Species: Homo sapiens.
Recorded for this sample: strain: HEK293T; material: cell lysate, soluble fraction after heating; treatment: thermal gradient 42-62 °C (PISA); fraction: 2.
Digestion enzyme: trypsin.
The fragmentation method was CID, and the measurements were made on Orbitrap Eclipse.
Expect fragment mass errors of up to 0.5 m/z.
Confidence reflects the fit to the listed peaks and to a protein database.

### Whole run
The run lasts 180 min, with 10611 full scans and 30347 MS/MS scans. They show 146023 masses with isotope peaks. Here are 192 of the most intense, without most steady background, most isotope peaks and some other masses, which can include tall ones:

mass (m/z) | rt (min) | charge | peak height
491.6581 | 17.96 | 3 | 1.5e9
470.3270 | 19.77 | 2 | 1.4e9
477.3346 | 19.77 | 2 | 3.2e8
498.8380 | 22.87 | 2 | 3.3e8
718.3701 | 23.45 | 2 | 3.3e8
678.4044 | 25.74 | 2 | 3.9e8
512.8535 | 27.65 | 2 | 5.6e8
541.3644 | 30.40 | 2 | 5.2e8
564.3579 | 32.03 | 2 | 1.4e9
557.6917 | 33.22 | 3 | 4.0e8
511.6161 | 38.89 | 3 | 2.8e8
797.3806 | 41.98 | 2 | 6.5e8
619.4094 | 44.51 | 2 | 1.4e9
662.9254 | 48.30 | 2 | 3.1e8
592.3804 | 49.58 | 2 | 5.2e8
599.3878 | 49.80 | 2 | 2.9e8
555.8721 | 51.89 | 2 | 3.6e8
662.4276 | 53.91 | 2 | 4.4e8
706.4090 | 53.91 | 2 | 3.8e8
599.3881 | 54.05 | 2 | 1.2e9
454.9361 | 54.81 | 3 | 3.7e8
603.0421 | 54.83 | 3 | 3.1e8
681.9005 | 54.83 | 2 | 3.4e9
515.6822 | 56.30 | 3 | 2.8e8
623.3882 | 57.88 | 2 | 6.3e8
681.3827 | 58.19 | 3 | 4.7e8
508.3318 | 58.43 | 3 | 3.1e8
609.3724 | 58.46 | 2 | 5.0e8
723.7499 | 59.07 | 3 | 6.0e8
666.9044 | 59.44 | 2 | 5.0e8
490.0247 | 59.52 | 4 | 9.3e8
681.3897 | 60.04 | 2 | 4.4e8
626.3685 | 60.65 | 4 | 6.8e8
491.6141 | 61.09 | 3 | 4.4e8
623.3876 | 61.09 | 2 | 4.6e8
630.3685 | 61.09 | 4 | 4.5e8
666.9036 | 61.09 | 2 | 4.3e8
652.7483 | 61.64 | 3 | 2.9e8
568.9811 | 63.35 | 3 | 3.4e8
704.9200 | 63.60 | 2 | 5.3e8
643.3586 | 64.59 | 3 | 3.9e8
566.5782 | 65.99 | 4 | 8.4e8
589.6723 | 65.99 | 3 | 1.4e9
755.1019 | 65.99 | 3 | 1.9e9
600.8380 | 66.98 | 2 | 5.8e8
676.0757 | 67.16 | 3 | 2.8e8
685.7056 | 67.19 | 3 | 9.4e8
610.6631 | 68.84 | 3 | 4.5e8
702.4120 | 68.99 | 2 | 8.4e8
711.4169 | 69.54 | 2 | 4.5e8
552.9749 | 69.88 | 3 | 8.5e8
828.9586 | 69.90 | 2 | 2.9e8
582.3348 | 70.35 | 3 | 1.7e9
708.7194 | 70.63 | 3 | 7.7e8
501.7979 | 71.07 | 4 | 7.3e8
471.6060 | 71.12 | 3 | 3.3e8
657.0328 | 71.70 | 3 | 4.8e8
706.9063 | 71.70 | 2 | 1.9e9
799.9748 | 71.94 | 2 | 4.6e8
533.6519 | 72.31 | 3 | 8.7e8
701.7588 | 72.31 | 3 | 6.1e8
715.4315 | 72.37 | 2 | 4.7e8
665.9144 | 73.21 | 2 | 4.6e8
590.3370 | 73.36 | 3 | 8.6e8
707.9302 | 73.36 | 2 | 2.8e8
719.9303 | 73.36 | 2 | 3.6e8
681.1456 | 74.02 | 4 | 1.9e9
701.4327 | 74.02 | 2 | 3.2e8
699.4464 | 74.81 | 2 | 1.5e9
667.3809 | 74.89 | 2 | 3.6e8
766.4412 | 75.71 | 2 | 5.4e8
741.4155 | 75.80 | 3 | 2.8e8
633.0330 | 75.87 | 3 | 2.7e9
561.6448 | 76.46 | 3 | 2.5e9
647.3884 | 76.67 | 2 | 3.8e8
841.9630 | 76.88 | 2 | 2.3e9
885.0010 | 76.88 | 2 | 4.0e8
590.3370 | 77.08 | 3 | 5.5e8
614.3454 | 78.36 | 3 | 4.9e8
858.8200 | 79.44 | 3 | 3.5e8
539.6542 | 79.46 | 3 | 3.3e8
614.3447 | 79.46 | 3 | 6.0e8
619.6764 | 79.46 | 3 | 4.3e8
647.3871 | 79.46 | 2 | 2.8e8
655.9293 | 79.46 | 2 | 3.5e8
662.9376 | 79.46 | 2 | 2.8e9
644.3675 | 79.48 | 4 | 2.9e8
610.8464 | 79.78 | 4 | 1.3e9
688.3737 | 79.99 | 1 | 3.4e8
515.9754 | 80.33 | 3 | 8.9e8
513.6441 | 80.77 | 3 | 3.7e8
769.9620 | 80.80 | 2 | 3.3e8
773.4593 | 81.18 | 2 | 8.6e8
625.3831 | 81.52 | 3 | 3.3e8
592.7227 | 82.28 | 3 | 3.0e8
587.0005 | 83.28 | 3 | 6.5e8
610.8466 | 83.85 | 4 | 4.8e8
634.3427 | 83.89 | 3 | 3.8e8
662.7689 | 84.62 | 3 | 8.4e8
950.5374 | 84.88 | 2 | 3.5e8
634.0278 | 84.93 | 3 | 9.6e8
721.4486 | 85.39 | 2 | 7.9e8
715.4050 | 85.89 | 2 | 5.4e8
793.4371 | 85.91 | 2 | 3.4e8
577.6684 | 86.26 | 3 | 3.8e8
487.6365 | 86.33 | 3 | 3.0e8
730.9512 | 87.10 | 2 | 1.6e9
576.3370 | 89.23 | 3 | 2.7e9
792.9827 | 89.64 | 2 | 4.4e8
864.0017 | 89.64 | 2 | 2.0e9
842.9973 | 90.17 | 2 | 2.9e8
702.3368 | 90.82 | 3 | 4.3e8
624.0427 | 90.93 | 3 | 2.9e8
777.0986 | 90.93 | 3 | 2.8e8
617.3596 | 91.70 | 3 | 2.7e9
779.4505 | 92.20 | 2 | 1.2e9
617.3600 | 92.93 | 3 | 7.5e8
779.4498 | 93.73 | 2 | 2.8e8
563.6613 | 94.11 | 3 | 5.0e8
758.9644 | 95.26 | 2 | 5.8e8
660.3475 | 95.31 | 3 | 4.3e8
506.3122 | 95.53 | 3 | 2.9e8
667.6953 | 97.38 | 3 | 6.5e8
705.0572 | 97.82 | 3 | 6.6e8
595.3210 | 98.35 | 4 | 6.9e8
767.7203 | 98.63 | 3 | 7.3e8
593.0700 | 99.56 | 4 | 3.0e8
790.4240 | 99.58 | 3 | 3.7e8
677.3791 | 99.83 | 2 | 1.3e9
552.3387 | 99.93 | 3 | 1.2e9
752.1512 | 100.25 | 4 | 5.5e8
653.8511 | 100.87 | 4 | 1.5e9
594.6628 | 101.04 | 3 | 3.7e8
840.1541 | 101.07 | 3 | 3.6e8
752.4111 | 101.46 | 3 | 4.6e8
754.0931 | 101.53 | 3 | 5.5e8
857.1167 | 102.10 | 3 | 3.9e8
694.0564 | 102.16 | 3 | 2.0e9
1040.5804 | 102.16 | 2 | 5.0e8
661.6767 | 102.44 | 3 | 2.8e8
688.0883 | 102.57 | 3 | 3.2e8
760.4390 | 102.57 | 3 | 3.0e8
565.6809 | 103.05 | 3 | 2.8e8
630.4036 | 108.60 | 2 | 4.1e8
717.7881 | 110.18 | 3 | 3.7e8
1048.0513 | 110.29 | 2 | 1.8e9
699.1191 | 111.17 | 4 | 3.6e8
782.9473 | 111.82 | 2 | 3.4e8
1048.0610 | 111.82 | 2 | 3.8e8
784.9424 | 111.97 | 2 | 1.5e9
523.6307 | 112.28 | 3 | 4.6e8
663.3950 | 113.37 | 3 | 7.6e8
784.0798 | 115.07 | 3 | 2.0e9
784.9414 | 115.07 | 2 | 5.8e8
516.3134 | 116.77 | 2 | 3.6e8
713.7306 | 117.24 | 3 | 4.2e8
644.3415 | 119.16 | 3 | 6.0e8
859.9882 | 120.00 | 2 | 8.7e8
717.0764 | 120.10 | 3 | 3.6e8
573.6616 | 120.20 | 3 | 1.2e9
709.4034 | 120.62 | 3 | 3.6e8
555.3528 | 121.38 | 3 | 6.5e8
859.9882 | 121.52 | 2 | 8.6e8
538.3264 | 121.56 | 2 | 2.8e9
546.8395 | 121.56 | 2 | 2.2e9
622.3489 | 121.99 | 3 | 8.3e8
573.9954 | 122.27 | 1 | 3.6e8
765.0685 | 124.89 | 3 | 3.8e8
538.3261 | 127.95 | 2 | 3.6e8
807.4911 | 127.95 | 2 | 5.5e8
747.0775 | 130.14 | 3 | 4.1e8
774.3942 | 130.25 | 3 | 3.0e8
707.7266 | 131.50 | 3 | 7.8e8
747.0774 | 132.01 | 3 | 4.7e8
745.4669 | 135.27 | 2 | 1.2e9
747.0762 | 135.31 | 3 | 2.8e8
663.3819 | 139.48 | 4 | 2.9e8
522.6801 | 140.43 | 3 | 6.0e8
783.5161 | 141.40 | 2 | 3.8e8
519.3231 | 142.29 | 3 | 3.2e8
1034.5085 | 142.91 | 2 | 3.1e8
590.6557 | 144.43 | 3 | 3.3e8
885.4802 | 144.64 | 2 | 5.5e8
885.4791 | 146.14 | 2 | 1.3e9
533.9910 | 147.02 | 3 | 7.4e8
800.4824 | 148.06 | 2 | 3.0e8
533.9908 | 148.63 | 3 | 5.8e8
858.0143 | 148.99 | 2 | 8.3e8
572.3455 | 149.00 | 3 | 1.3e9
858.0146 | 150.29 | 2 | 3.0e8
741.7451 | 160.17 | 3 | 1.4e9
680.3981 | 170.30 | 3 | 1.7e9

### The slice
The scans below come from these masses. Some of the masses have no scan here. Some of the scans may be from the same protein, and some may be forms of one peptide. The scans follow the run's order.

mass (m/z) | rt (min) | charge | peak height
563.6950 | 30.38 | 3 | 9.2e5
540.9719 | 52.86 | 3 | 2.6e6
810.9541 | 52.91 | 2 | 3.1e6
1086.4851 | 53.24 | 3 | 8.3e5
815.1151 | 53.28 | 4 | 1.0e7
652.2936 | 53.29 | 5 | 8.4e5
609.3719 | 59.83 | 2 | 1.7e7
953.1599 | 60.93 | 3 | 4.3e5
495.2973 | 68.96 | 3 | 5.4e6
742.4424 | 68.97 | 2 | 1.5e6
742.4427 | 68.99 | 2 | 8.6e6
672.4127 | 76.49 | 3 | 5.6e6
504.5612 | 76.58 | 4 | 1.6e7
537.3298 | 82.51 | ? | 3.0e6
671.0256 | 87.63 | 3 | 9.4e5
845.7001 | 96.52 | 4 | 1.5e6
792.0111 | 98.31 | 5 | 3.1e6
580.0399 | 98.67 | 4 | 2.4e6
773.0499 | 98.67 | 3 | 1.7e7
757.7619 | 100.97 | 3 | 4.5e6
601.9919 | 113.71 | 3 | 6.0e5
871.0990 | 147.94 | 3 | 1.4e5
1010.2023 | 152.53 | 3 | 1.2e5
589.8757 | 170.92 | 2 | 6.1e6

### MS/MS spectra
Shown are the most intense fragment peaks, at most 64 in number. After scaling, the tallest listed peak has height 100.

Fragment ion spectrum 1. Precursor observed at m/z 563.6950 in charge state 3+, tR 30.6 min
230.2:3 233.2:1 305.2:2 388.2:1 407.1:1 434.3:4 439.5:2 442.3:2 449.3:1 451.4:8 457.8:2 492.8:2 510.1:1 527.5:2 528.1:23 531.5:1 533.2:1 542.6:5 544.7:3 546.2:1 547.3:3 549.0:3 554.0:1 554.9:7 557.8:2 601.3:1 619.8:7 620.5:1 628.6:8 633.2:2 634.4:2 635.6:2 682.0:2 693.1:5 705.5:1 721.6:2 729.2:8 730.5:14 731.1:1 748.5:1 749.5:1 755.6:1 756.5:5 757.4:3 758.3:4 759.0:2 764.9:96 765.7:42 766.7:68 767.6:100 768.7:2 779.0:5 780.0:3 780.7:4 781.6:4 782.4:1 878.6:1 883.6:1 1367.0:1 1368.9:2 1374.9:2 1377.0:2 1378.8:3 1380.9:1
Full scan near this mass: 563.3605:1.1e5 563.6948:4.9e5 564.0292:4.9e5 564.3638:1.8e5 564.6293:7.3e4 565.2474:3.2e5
Peptide call: [TMTpro]-ELSATK[TMTpro]K[TMTpro] (fairly confident, 90%)
Ions assigned: y4^2 at 528.1; y6^2 at 628.6; y1 at 451.4; b2 at 547.3; y2^2 at 442.3; y3^2 at 492.8; b3 at 634.4

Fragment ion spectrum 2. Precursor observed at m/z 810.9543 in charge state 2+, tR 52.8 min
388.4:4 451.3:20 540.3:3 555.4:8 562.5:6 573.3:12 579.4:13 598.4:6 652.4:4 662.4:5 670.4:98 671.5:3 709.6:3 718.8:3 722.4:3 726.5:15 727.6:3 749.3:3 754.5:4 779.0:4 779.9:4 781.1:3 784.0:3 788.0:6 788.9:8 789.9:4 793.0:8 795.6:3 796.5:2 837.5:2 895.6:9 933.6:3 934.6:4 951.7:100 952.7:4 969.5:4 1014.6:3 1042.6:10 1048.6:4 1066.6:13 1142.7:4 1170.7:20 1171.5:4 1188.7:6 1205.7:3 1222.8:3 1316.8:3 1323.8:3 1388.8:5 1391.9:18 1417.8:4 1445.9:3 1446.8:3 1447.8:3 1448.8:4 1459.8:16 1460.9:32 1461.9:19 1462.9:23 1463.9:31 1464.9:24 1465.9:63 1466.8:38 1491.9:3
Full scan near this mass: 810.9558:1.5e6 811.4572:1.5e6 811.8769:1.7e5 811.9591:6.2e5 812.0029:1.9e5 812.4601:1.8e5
Peptide call: [Acetyl]-AALTRDPQFQK[TMTpro] (confident, 99%)
Ions assigned: y5 at 951.7; b6 at 670.4; b10 at 1170.7; y1 at 451.3; y3 at 726.5; y6 at 1066.6; y2 at 579.4; b9 at 1042.6; b8 at 895.6; b5 at 555.4; y2-NH3 at 562.5; a10 at 1142.7; y5 iso1 at 952.7; y6-H2O at 1048.6; b6-H2O at 652.4; b10 iso1 at 1171.5; y5-NH3 at 934.6; y10^2 at 754.5; a9 at 1014.6; y8 at 1323.8; y5-H2O at 933.6; b6 iso1 at 671.5; y7 at 1222.8; y7-NH3 at 1205.7; y3-NH3 at 709.6; y3 iso1 at 727.6; y4-NH3 at 837.5

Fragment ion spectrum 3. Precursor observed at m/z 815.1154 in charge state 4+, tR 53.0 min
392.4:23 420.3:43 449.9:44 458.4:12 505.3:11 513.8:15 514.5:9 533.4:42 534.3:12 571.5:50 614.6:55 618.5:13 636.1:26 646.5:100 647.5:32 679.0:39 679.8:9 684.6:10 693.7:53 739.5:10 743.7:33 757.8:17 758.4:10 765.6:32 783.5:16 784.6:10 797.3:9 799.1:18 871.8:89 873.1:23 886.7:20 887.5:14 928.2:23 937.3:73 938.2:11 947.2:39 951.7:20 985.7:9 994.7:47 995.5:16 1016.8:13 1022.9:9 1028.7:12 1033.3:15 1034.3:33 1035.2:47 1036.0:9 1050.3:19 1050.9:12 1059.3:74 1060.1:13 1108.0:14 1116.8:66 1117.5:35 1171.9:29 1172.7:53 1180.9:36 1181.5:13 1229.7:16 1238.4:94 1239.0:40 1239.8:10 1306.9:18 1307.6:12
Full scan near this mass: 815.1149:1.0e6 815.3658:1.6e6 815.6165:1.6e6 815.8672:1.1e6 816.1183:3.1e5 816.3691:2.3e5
Peptide call: [TMTpro]-DLIHDQDEDEEEEEGQRFYAGGSER (confident, 99%)
Ions assigned: b3 at 646.5; y21^2 at 1238.4; y18^2 at 1059.3; y16^2 at 937.3; y19^2 at 1116.8; y11^2 at 614.6; b9^2 at 693.7; b7^2 at 571.5; y17^2 at 994.7; b5^2 at 449.9; b1 at 420.3; b2 at 533.4; y12^2 at 679.0; y24^3 at 947.2; y20^2 at 1180.9; y13^2 at 743.7; b3 iso1 at 647.5; b8^2 at 636.1; b4^2 or a1 at 392.4; b13^2 at 951.7; y8 or b12^2 at 886.7; y22^2 at 1306.9; b4 at 783.5; b6^2 at 513.8; a3 at 618.5; b2 iso1 at 534.3; b24^3 at 1028.7; y5 at 505.3; b4 iso1 at 784.6; y7 at 739.5; b23^3 or y17-H2O^2 at 985.7

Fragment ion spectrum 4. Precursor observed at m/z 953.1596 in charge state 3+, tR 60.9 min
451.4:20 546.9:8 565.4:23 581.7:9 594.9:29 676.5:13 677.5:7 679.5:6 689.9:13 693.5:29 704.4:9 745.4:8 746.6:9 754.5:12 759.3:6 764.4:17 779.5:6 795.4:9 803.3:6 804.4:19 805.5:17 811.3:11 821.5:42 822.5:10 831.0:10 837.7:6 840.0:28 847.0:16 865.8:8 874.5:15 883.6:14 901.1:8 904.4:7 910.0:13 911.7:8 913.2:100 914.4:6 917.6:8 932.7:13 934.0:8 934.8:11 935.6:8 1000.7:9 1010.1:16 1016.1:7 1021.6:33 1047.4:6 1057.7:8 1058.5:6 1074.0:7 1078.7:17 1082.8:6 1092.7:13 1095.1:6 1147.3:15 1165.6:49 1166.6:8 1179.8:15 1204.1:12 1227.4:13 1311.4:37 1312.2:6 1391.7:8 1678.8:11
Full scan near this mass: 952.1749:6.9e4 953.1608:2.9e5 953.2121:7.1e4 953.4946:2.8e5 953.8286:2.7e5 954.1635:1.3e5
Peptide call: [TMTpro]-TANLTGTDSPETDASASLQQNK[TMTpro] (confident, 99%)
Ions assigned: b9 at 1165.6; y4 at 821.5; y6 at 1021.6; y3 at 693.5; b14^2 at 840.0; y2 at 565.4; y1 at 451.4; b13^2 or y4-NH3 at 804.4; b8 at 1078.7; y13^2 at 847.0; b18-H2O^2 at 1010.1; y8 at 1179.8; b20^2 at 1147.3; b15-H2O^2 at 874.5; b15^2 at 883.6; b16-H2O^2 at 910.0; y7 at 1092.7; y3-NH3 or a4 at 676.5; b21^2 at 1204.1; b14 at 1678.8; y4 iso1 at 822.5; b14-H2O^2 at 831.0; b13-H2O^2 at 795.4; b4 at 704.4; y5-NH3 at 917.6; y7^2 at 546.9; b11 at 1391.7; b9 iso1 at 1166.6; b19-H2O^2 at 1074.0

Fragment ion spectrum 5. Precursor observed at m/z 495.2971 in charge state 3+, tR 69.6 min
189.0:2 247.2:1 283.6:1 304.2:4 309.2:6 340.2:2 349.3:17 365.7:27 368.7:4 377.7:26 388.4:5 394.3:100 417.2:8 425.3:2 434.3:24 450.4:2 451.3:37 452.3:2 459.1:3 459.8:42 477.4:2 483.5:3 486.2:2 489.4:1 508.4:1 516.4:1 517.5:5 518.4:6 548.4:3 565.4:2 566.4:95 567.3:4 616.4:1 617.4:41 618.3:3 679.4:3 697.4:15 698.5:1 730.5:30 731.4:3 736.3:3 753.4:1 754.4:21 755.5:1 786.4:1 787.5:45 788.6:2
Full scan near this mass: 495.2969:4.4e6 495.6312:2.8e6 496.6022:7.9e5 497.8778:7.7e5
Peptide call: [TMTpro]-AAAVLGMDK[TMTpro] (confident, 99%)
Ions assigned: b6^2 at 394.3; y2 at 566.4; b6 at 787.5; b7^2 at 459.8; b4 at 617.4; y1 at 451.3; b5 at 730.5; b5^2 at 365.7; y4^2 at 377.7; y5^2 or y1-NH3 at 434.3; y4 at 754.4; y3^2 at 349.3; y3 at 697.4; b4^2 at 309.2; b3 at 518.4; b8^2 at 517.5; y2 iso1 at 567.3; b4 iso1 at 618.3; b5 iso1 at 731.4; y2-H2O at 548.4; y3-H2O at 679.4; b6 iso1 at 788.6; y1 iso1 at 452.3; y4 iso1 at 755.5; y3 iso1 at 698.5

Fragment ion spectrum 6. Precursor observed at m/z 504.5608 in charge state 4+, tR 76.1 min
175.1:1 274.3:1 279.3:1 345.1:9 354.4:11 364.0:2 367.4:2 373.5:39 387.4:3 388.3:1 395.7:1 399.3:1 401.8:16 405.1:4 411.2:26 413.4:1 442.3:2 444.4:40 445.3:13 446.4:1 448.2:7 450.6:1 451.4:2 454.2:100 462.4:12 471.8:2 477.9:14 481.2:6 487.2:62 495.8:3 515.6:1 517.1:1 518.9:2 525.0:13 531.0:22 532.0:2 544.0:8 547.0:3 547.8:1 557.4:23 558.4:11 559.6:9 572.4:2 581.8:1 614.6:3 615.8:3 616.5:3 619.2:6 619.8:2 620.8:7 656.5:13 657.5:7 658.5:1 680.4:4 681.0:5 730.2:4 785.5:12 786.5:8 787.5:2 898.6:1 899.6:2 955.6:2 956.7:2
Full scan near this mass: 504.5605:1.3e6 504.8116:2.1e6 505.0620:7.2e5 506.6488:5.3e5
Peptide call: [TMTpro]-AK[TMTpro]DHGLEVLGLVR (confident, 99%)
Ions assigned: b7^3 at 454.2; b8^3 at 487.2; y4 at 444.4; b6^3 at 411.2; y5 at 557.4; b4^2 at 531.0; b9^3 at 525.0; y6 at 656.5; y4 iso1 at 445.3; y7 at 785.5; b3^2 at 462.4; y5 iso1 at 558.4; y6 iso1 at 657.5; b8^2 at 730.2; b7^2 at 680.4; y10^2 at 547.0; y3 at 387.4; y9 at 955.6

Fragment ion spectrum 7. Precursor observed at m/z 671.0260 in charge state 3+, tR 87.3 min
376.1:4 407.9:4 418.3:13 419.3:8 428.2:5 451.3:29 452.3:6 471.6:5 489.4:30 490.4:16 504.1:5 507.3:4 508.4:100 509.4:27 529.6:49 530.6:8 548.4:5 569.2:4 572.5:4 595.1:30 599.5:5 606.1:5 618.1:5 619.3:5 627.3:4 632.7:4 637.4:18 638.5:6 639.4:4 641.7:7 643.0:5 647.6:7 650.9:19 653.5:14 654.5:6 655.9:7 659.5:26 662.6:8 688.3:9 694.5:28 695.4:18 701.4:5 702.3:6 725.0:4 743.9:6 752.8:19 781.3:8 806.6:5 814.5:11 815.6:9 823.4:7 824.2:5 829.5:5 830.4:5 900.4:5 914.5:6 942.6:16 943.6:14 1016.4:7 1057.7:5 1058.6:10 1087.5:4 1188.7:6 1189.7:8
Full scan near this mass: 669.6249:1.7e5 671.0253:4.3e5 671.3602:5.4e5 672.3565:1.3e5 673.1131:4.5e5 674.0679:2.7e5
Peptide call: [TMTpro]-LAPDLQDMEGEGK[TMTpro] (confident, 99%)
Ions assigned: y2 at 508.4; b7^2 at 529.6; b2 at 489.4; b8^2 at 595.1; y1 at 451.3; y4 at 694.5; y2 iso1 at 509.4; b9^2 at 659.5; b11^2 or y11-H2O^2 at 752.8; y3 at 637.4; b6 at 942.6; b1 at 418.3; b5 at 814.5; b10^2 at 688.3; b12^2 at 781.3; y5 at 823.4; y9^2 at 655.9; y1 iso1 at 452.3; b8 at 1188.7; y3 iso1 at 638.5; b4 at 701.4; y8^2 at 599.5; b7 at 1057.7

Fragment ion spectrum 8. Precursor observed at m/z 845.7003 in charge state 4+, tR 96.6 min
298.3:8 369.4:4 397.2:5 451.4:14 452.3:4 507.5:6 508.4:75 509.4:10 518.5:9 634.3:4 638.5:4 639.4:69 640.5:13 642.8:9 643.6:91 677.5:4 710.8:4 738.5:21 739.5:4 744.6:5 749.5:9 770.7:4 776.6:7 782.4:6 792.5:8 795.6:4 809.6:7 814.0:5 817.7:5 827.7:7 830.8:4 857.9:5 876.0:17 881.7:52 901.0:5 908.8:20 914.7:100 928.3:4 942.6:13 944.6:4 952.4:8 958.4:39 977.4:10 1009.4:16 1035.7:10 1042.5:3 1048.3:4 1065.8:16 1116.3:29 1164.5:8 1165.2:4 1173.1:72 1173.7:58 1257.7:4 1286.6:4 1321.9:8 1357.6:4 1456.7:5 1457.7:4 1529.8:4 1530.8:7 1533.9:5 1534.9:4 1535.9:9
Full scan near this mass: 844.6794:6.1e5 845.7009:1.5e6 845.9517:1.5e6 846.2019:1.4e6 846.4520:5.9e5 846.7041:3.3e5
Peptide call: [TMTpro]-GFVASSK[TMTpro]PSNGC[Carbamidomethyl]SELTNPEAVMGK[TMTpro] (confident, 99%)
Ions assigned: b7^2 at 643.6; y2 at 508.4; b17^2 at 1173.1; y3 at 639.4; b16^2 at 1116.3; y4 at 738.5; b14^2 at 1009.4; b15^2 at 1065.8; y1 at 451.4; y3 iso1 at 640.5; y7 at 1035.7; y7^2 at 518.5; b5-NH3 at 749.5; b17-H2O^2 or b17-NH3^2 at 1164.5; b20^2 at 1321.9; y5 at 809.6; b12^2 at 901.0; y4 iso1 at 739.5; y17^2 at 1048.3; b13^2 at 944.6; y1 iso1 at 452.3

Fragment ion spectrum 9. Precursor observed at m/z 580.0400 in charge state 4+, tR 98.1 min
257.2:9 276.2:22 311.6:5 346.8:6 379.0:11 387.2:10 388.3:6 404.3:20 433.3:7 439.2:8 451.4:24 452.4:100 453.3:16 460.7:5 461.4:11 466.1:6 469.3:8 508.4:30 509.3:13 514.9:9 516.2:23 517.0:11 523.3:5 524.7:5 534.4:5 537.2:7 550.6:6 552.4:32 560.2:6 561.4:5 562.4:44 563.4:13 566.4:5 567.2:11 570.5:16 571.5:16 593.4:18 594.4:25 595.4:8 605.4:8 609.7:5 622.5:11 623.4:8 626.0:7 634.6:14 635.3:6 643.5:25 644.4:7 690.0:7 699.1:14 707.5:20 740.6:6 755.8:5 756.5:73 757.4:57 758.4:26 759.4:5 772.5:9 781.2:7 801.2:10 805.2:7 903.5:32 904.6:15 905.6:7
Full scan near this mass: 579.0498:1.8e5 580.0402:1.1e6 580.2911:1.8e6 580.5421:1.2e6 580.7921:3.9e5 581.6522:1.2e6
Peptide call: [TMTpro]-FAAYFQQGDM[Oxidation]ESNGK[TMTpro] (confident, 99%)
Ions assigned: b1 at 452.4; y2 at 508.4; b3 at 594.4; y9^2 at 643.5; y1 at 451.4; y10^2 at 707.5; y8-H2O^2 at 570.5; b1 iso1 at 453.3; y2 iso1 at 509.3; y3 at 622.5; b3 iso1 at 595.4; y3-NH3 at 605.4; b2 at 523.3; a3 at 566.4

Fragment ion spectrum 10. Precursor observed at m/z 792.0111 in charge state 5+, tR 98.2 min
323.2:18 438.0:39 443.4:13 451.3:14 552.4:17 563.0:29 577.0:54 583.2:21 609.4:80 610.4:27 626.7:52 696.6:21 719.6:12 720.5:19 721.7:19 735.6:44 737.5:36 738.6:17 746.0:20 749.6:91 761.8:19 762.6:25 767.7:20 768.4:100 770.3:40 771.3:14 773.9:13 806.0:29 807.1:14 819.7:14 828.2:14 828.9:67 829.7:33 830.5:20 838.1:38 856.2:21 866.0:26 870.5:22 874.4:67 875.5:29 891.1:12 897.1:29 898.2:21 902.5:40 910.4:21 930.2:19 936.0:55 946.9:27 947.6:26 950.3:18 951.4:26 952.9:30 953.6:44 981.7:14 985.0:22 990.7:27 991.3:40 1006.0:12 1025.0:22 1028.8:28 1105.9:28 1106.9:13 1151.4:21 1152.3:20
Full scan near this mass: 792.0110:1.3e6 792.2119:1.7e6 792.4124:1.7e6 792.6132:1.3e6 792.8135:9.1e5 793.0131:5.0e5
Peptide call: [TMTpro]-VDHQTGPIVW[Dioxidation]GEPGTNGQHAFYQLIHQGTK[TMTpro] (fairly confident, 85%)
Ions assigned: y3 at 609.4; b12^2 at 828.9; y5 at 874.4; b8^2 at 577.0; b9^2 at 626.7; b10^2 or y17^3 at 735.6; y21^3 at 902.5; y10^2 at 770.3; y5^2 at 438.0; y4 at 737.5; y5 iso1 at 875.5; b18^2 at 1105.9; y3 iso1 at 610.4; y9^2 at 696.6; y18^2 at 1151.4; b22^3 at 910.4; y4-NH3 at 720.5; y2 at 552.4; y4 iso1 at 738.6; y1 at 451.3; b5^2 at 443.4

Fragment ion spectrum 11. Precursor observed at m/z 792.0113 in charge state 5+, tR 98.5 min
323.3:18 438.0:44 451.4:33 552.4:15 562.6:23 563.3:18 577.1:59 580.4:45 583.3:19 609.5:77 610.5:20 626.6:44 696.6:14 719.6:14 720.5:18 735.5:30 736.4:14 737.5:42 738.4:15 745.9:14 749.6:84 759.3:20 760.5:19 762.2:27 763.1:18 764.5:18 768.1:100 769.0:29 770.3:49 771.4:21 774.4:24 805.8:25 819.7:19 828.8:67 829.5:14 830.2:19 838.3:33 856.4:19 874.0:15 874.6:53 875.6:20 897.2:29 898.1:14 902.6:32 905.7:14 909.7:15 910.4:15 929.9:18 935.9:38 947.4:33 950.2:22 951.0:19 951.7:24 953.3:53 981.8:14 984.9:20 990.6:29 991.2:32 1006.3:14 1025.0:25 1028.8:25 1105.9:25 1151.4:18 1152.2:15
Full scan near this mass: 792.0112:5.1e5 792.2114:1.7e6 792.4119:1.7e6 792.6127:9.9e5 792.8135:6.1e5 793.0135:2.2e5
Same precursor as scan 10 and at about the same time. Shared peaks include scan 10's y3, y4, y5, y5^2, y9^2, y10^2, y18^2 and y21^3.
Peptide call: [TMTpro]-VDHQTGPIVW[Dioxidation]GEPGTNGQHAFYQLIHQGTK[TMTpro] (fairly confident, 85%)
Ions assigned: y18^3 at 768.1; y3 at 609.5; b12^2 at 828.8; b8^2 at 577.1; y5 at 874.6; y10^2 at 770.3; b9^2 at 626.6; y5^2 at 438.0; y4 at 737.5; y22^3 at 935.9; y1 at 451.4; y21^3 at 902.6; b10^2 or y17^3 at 735.5; b18^2 at 1105.9; y3 iso1 at 610.5; y5 iso1 at 875.6; y4-NH3 at 720.5; y18^2 at 1151.4; y4 iso1 at 738.4; y2 at 552.4; y9^2 at 696.6; b14^2 at 905.7; y4-H2O at 719.6

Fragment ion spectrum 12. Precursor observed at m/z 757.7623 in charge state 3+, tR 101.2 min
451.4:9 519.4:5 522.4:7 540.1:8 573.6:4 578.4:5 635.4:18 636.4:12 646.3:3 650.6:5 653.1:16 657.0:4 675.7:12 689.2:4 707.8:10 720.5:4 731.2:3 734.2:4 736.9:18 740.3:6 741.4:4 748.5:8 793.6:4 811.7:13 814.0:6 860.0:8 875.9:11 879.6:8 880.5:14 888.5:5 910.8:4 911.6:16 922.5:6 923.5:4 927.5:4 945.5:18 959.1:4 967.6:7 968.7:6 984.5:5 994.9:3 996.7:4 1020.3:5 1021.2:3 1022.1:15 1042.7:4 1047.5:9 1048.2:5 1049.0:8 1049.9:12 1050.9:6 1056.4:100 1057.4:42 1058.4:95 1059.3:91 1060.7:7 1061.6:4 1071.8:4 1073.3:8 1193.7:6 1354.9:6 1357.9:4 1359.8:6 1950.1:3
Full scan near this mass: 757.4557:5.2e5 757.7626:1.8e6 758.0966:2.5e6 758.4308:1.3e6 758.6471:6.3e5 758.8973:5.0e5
Peptide call: [TMTpro]-NNLFERPEGFLQAK[TMTpro] (fairly confident, 90%)
Ions assigned: b8^2 at 653.1; b11^2 at 811.7; y9^2 at 675.7; b12^2 at 875.9; y1 at 451.4; y6 at 967.6; b6-H2O at 1060.7; y2 at 522.4; y8 at 1193.7; y6 iso1 at 968.7; b5 at 922.5; y3 at 650.6; b5 iso1 at 923.5; b4 at 793.6; b3 at 646.3

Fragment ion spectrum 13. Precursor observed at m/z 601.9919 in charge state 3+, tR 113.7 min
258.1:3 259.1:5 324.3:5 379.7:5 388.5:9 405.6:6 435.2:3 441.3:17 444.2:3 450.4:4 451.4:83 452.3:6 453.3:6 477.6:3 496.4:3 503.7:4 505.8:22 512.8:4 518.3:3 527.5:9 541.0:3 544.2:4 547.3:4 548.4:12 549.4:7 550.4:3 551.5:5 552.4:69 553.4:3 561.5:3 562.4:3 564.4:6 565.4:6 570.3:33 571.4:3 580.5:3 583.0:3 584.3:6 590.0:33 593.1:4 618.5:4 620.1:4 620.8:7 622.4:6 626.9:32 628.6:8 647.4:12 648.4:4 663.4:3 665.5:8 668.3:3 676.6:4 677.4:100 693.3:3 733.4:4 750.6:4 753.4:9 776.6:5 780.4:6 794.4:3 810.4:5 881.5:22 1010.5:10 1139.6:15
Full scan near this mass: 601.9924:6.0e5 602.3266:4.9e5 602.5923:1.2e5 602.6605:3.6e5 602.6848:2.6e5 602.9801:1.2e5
Peptide call: [TMTpro]-WMMGAEELTK[TMTpro] (confident, 99%)
Ions assigned: b9^2 at 677.4; y1 at 451.4; y2 at 552.4; b7^2 at 570.3; b8^2 at 626.9; b6^2 at 505.8; b5 at 881.5; b5^2 at 441.3; b7 at 1139.6; y3-H2O at 647.4; b6 at 1010.5; b3 at 753.4; y3 at 665.5; y1 iso1 at 452.3; b2 at 622.4; y4-H2O at 776.6; b4 at 810.4; y2 iso1 at 553.4

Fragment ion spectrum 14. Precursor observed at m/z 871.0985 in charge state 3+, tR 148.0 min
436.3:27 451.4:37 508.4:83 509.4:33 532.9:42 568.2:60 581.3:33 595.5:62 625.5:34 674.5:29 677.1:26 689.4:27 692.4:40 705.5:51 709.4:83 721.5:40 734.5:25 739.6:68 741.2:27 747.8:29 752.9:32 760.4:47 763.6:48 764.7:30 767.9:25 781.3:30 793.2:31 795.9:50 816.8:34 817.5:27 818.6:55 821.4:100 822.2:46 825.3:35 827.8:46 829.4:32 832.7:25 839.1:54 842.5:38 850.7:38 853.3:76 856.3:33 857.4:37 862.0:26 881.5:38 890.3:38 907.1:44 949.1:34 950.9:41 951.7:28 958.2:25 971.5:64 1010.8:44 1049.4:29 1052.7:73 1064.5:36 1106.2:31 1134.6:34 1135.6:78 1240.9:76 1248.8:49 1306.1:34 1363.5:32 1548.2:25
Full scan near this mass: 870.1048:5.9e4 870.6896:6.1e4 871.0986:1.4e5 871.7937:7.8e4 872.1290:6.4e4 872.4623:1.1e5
Peptide call: [TMTpro]-DDGLMDLAINDYDFNSGK[TMTpro] (confident, 99%)
Ions assigned: y2 at 508.4; y4 at 709.4; b8 at 1135.6; b16^2 at 1052.7; b11^2 at 739.6; y6 at 971.5; y3 at 595.5; b4 at 705.5; y15^2 at 1010.8; y1 at 451.4; b7 at 1064.5; y7 at 1134.6; y2 iso1 at 509.4

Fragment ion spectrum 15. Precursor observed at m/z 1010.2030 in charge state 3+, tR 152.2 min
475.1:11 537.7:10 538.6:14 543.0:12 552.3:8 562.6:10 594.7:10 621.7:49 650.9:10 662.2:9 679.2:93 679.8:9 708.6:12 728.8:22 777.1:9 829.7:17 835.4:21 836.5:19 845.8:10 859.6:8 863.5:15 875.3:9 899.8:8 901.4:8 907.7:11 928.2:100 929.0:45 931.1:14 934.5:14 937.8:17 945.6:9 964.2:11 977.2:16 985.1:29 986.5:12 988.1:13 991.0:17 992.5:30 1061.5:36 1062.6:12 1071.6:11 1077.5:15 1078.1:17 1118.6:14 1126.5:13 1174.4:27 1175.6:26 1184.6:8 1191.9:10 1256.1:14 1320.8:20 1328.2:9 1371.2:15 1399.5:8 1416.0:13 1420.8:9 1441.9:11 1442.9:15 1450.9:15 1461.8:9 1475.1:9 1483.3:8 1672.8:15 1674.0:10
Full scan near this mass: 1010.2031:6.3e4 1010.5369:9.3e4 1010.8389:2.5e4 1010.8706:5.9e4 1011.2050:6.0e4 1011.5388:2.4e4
Peptide call: [Acetyl]-M[Oxidation]VTEQEVDAIGQTLVDPK[TMTpro]QPLQAR (confident, 99%)
Ions assigned: y14^2 at 928.2; y9^2 at 679.2; y8^2 at 621.7; b9 at 1061.5; b10 at 1174.4; y22^2 at 1371.2; b15 at 1672.8; y17^2 at 1077.5; y20^2 at 1256.1; b9 iso1 at 1062.6; y19^2 at 1191.9; b15 iso1 at 1674.0; b21^2 at 1328.2; b7 at 875.3; y13^2 at 899.8

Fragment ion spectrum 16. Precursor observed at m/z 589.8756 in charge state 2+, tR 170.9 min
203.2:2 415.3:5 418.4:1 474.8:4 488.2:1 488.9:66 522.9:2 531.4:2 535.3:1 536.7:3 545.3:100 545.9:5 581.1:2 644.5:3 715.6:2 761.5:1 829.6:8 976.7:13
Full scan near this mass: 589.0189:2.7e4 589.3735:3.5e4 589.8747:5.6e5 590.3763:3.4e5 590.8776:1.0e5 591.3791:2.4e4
Peptide call: [TMTpro]-ILLANFLA (fairly confident, 90%)
Ions assigned: b6 at 976.7; b5 at 829.6; b3 at 644.5; b4 at 715.6; b2 at 531.4; prec-H2O^2 at 581.1; y2 at 203.2; b1 at 418.4; y7 at 761.5

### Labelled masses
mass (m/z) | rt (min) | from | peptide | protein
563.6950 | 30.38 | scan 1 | [TMTpro]-ELSATK[TMTpro]K[TMTpro] | HTT
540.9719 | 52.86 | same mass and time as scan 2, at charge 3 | [Acetyl]-AALTRDPQFQK[TMTpro] | GPI
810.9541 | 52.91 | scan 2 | [Acetyl]-AALTRDPQFQK[TMTpro] | GPI
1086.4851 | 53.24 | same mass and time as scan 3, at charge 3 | [TMTpro]-DLIHDQDEDEEEEEGQRFYAGGSER | NSFL1C
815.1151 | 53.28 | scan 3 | [TMTpro]-DLIHDQDEDEEEEEGQRFYAGGSER | NSFL1C
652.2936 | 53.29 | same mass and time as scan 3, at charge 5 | [TMTpro]-DLIHDQDEDEEEEEGQRFYAGGSER | NSFL1C
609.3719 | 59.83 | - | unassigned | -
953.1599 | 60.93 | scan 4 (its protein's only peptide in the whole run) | [TMTpro]-TANLTGTDSPETDASASLQQNK[TMTpro] | PARD3B (rests on one peptide)
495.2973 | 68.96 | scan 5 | [TMTpro]-AAAVLGMDK[TMTpro] | HTT
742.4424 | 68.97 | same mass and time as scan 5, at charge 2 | [TMTpro]-AAAVLGMDK[TMTpro] | HTT
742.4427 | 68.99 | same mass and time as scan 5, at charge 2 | [TMTpro]-AAAVLGMDK[TMTpro] | HTT
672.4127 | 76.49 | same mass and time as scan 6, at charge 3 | [TMTpro]-AK[TMTpro]DHGLEVLGLVR | NUDT16
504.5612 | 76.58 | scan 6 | [TMTpro]-AK[TMTpro]DHGLEVLGLVR | NUDT16
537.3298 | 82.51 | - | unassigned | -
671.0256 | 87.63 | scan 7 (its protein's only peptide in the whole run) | [TMTpro]-LAPDLQDMEGEGK[TMTpro] | TTC28 (rests on one peptide)
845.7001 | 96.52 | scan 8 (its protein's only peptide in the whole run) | [TMTpro]-GFVASSK[TMTpro]PSNGC[Carbamidomethyl]SELTNPEAVMGK[TMTpro] | EDEM3 (rests on one peptide)
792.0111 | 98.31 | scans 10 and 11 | [TMTpro]-VDHQTGPIVW[Dioxidation]GEPGTNGQHAFYQLIHQGTK[TMTpro] | GPI
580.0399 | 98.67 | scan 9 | [TMTpro]-FAAYFQQGDM[Oxidation]ESNGK[TMTpro] | GPI
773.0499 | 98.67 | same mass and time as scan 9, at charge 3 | [TMTpro]-FAAYFQQGDM[Oxidation]ESNGK[TMTpro] | GPI
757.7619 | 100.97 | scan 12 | [TMTpro]-NNLFERPEGFLQAK[TMTpro] | DENND4A
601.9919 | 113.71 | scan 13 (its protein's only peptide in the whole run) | [TMTpro]-WMMGAEELTK[TMTpro] | PTPRF (rests on one peptide)
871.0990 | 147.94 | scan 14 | [TMTpro]-DDGLMDLAINDYDFNSGK[TMTpro] | DENND4A
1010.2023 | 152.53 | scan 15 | [Acetyl]-M[Oxidation]VTEQEVDAIGQTLVDPK[TMTpro]QPLQAR | DOHH
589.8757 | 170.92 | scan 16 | [TMTpro]-ILLANFLA | GPI

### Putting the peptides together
- Scans 1 and 5: 2 peptides of Huntingtin (HTT, P42858). These scans cover residues 91-97 and 2749-2757 of its 3142 residues.
- Scans 2, 9, 10, 11 and 16: 4 peptides of Glucose-6-phosphate isomerase (GPI, P06744). These scans cover residues 2-12, 348-362, 371-400 and 424-431 of its 558 residues.
- Scans 12 and 14: 2 peptides of C-myc promoter-binding protein (DENND4A, Q7Z401). These scans cover residues 536-553 and 705-718 of its 1863 residues.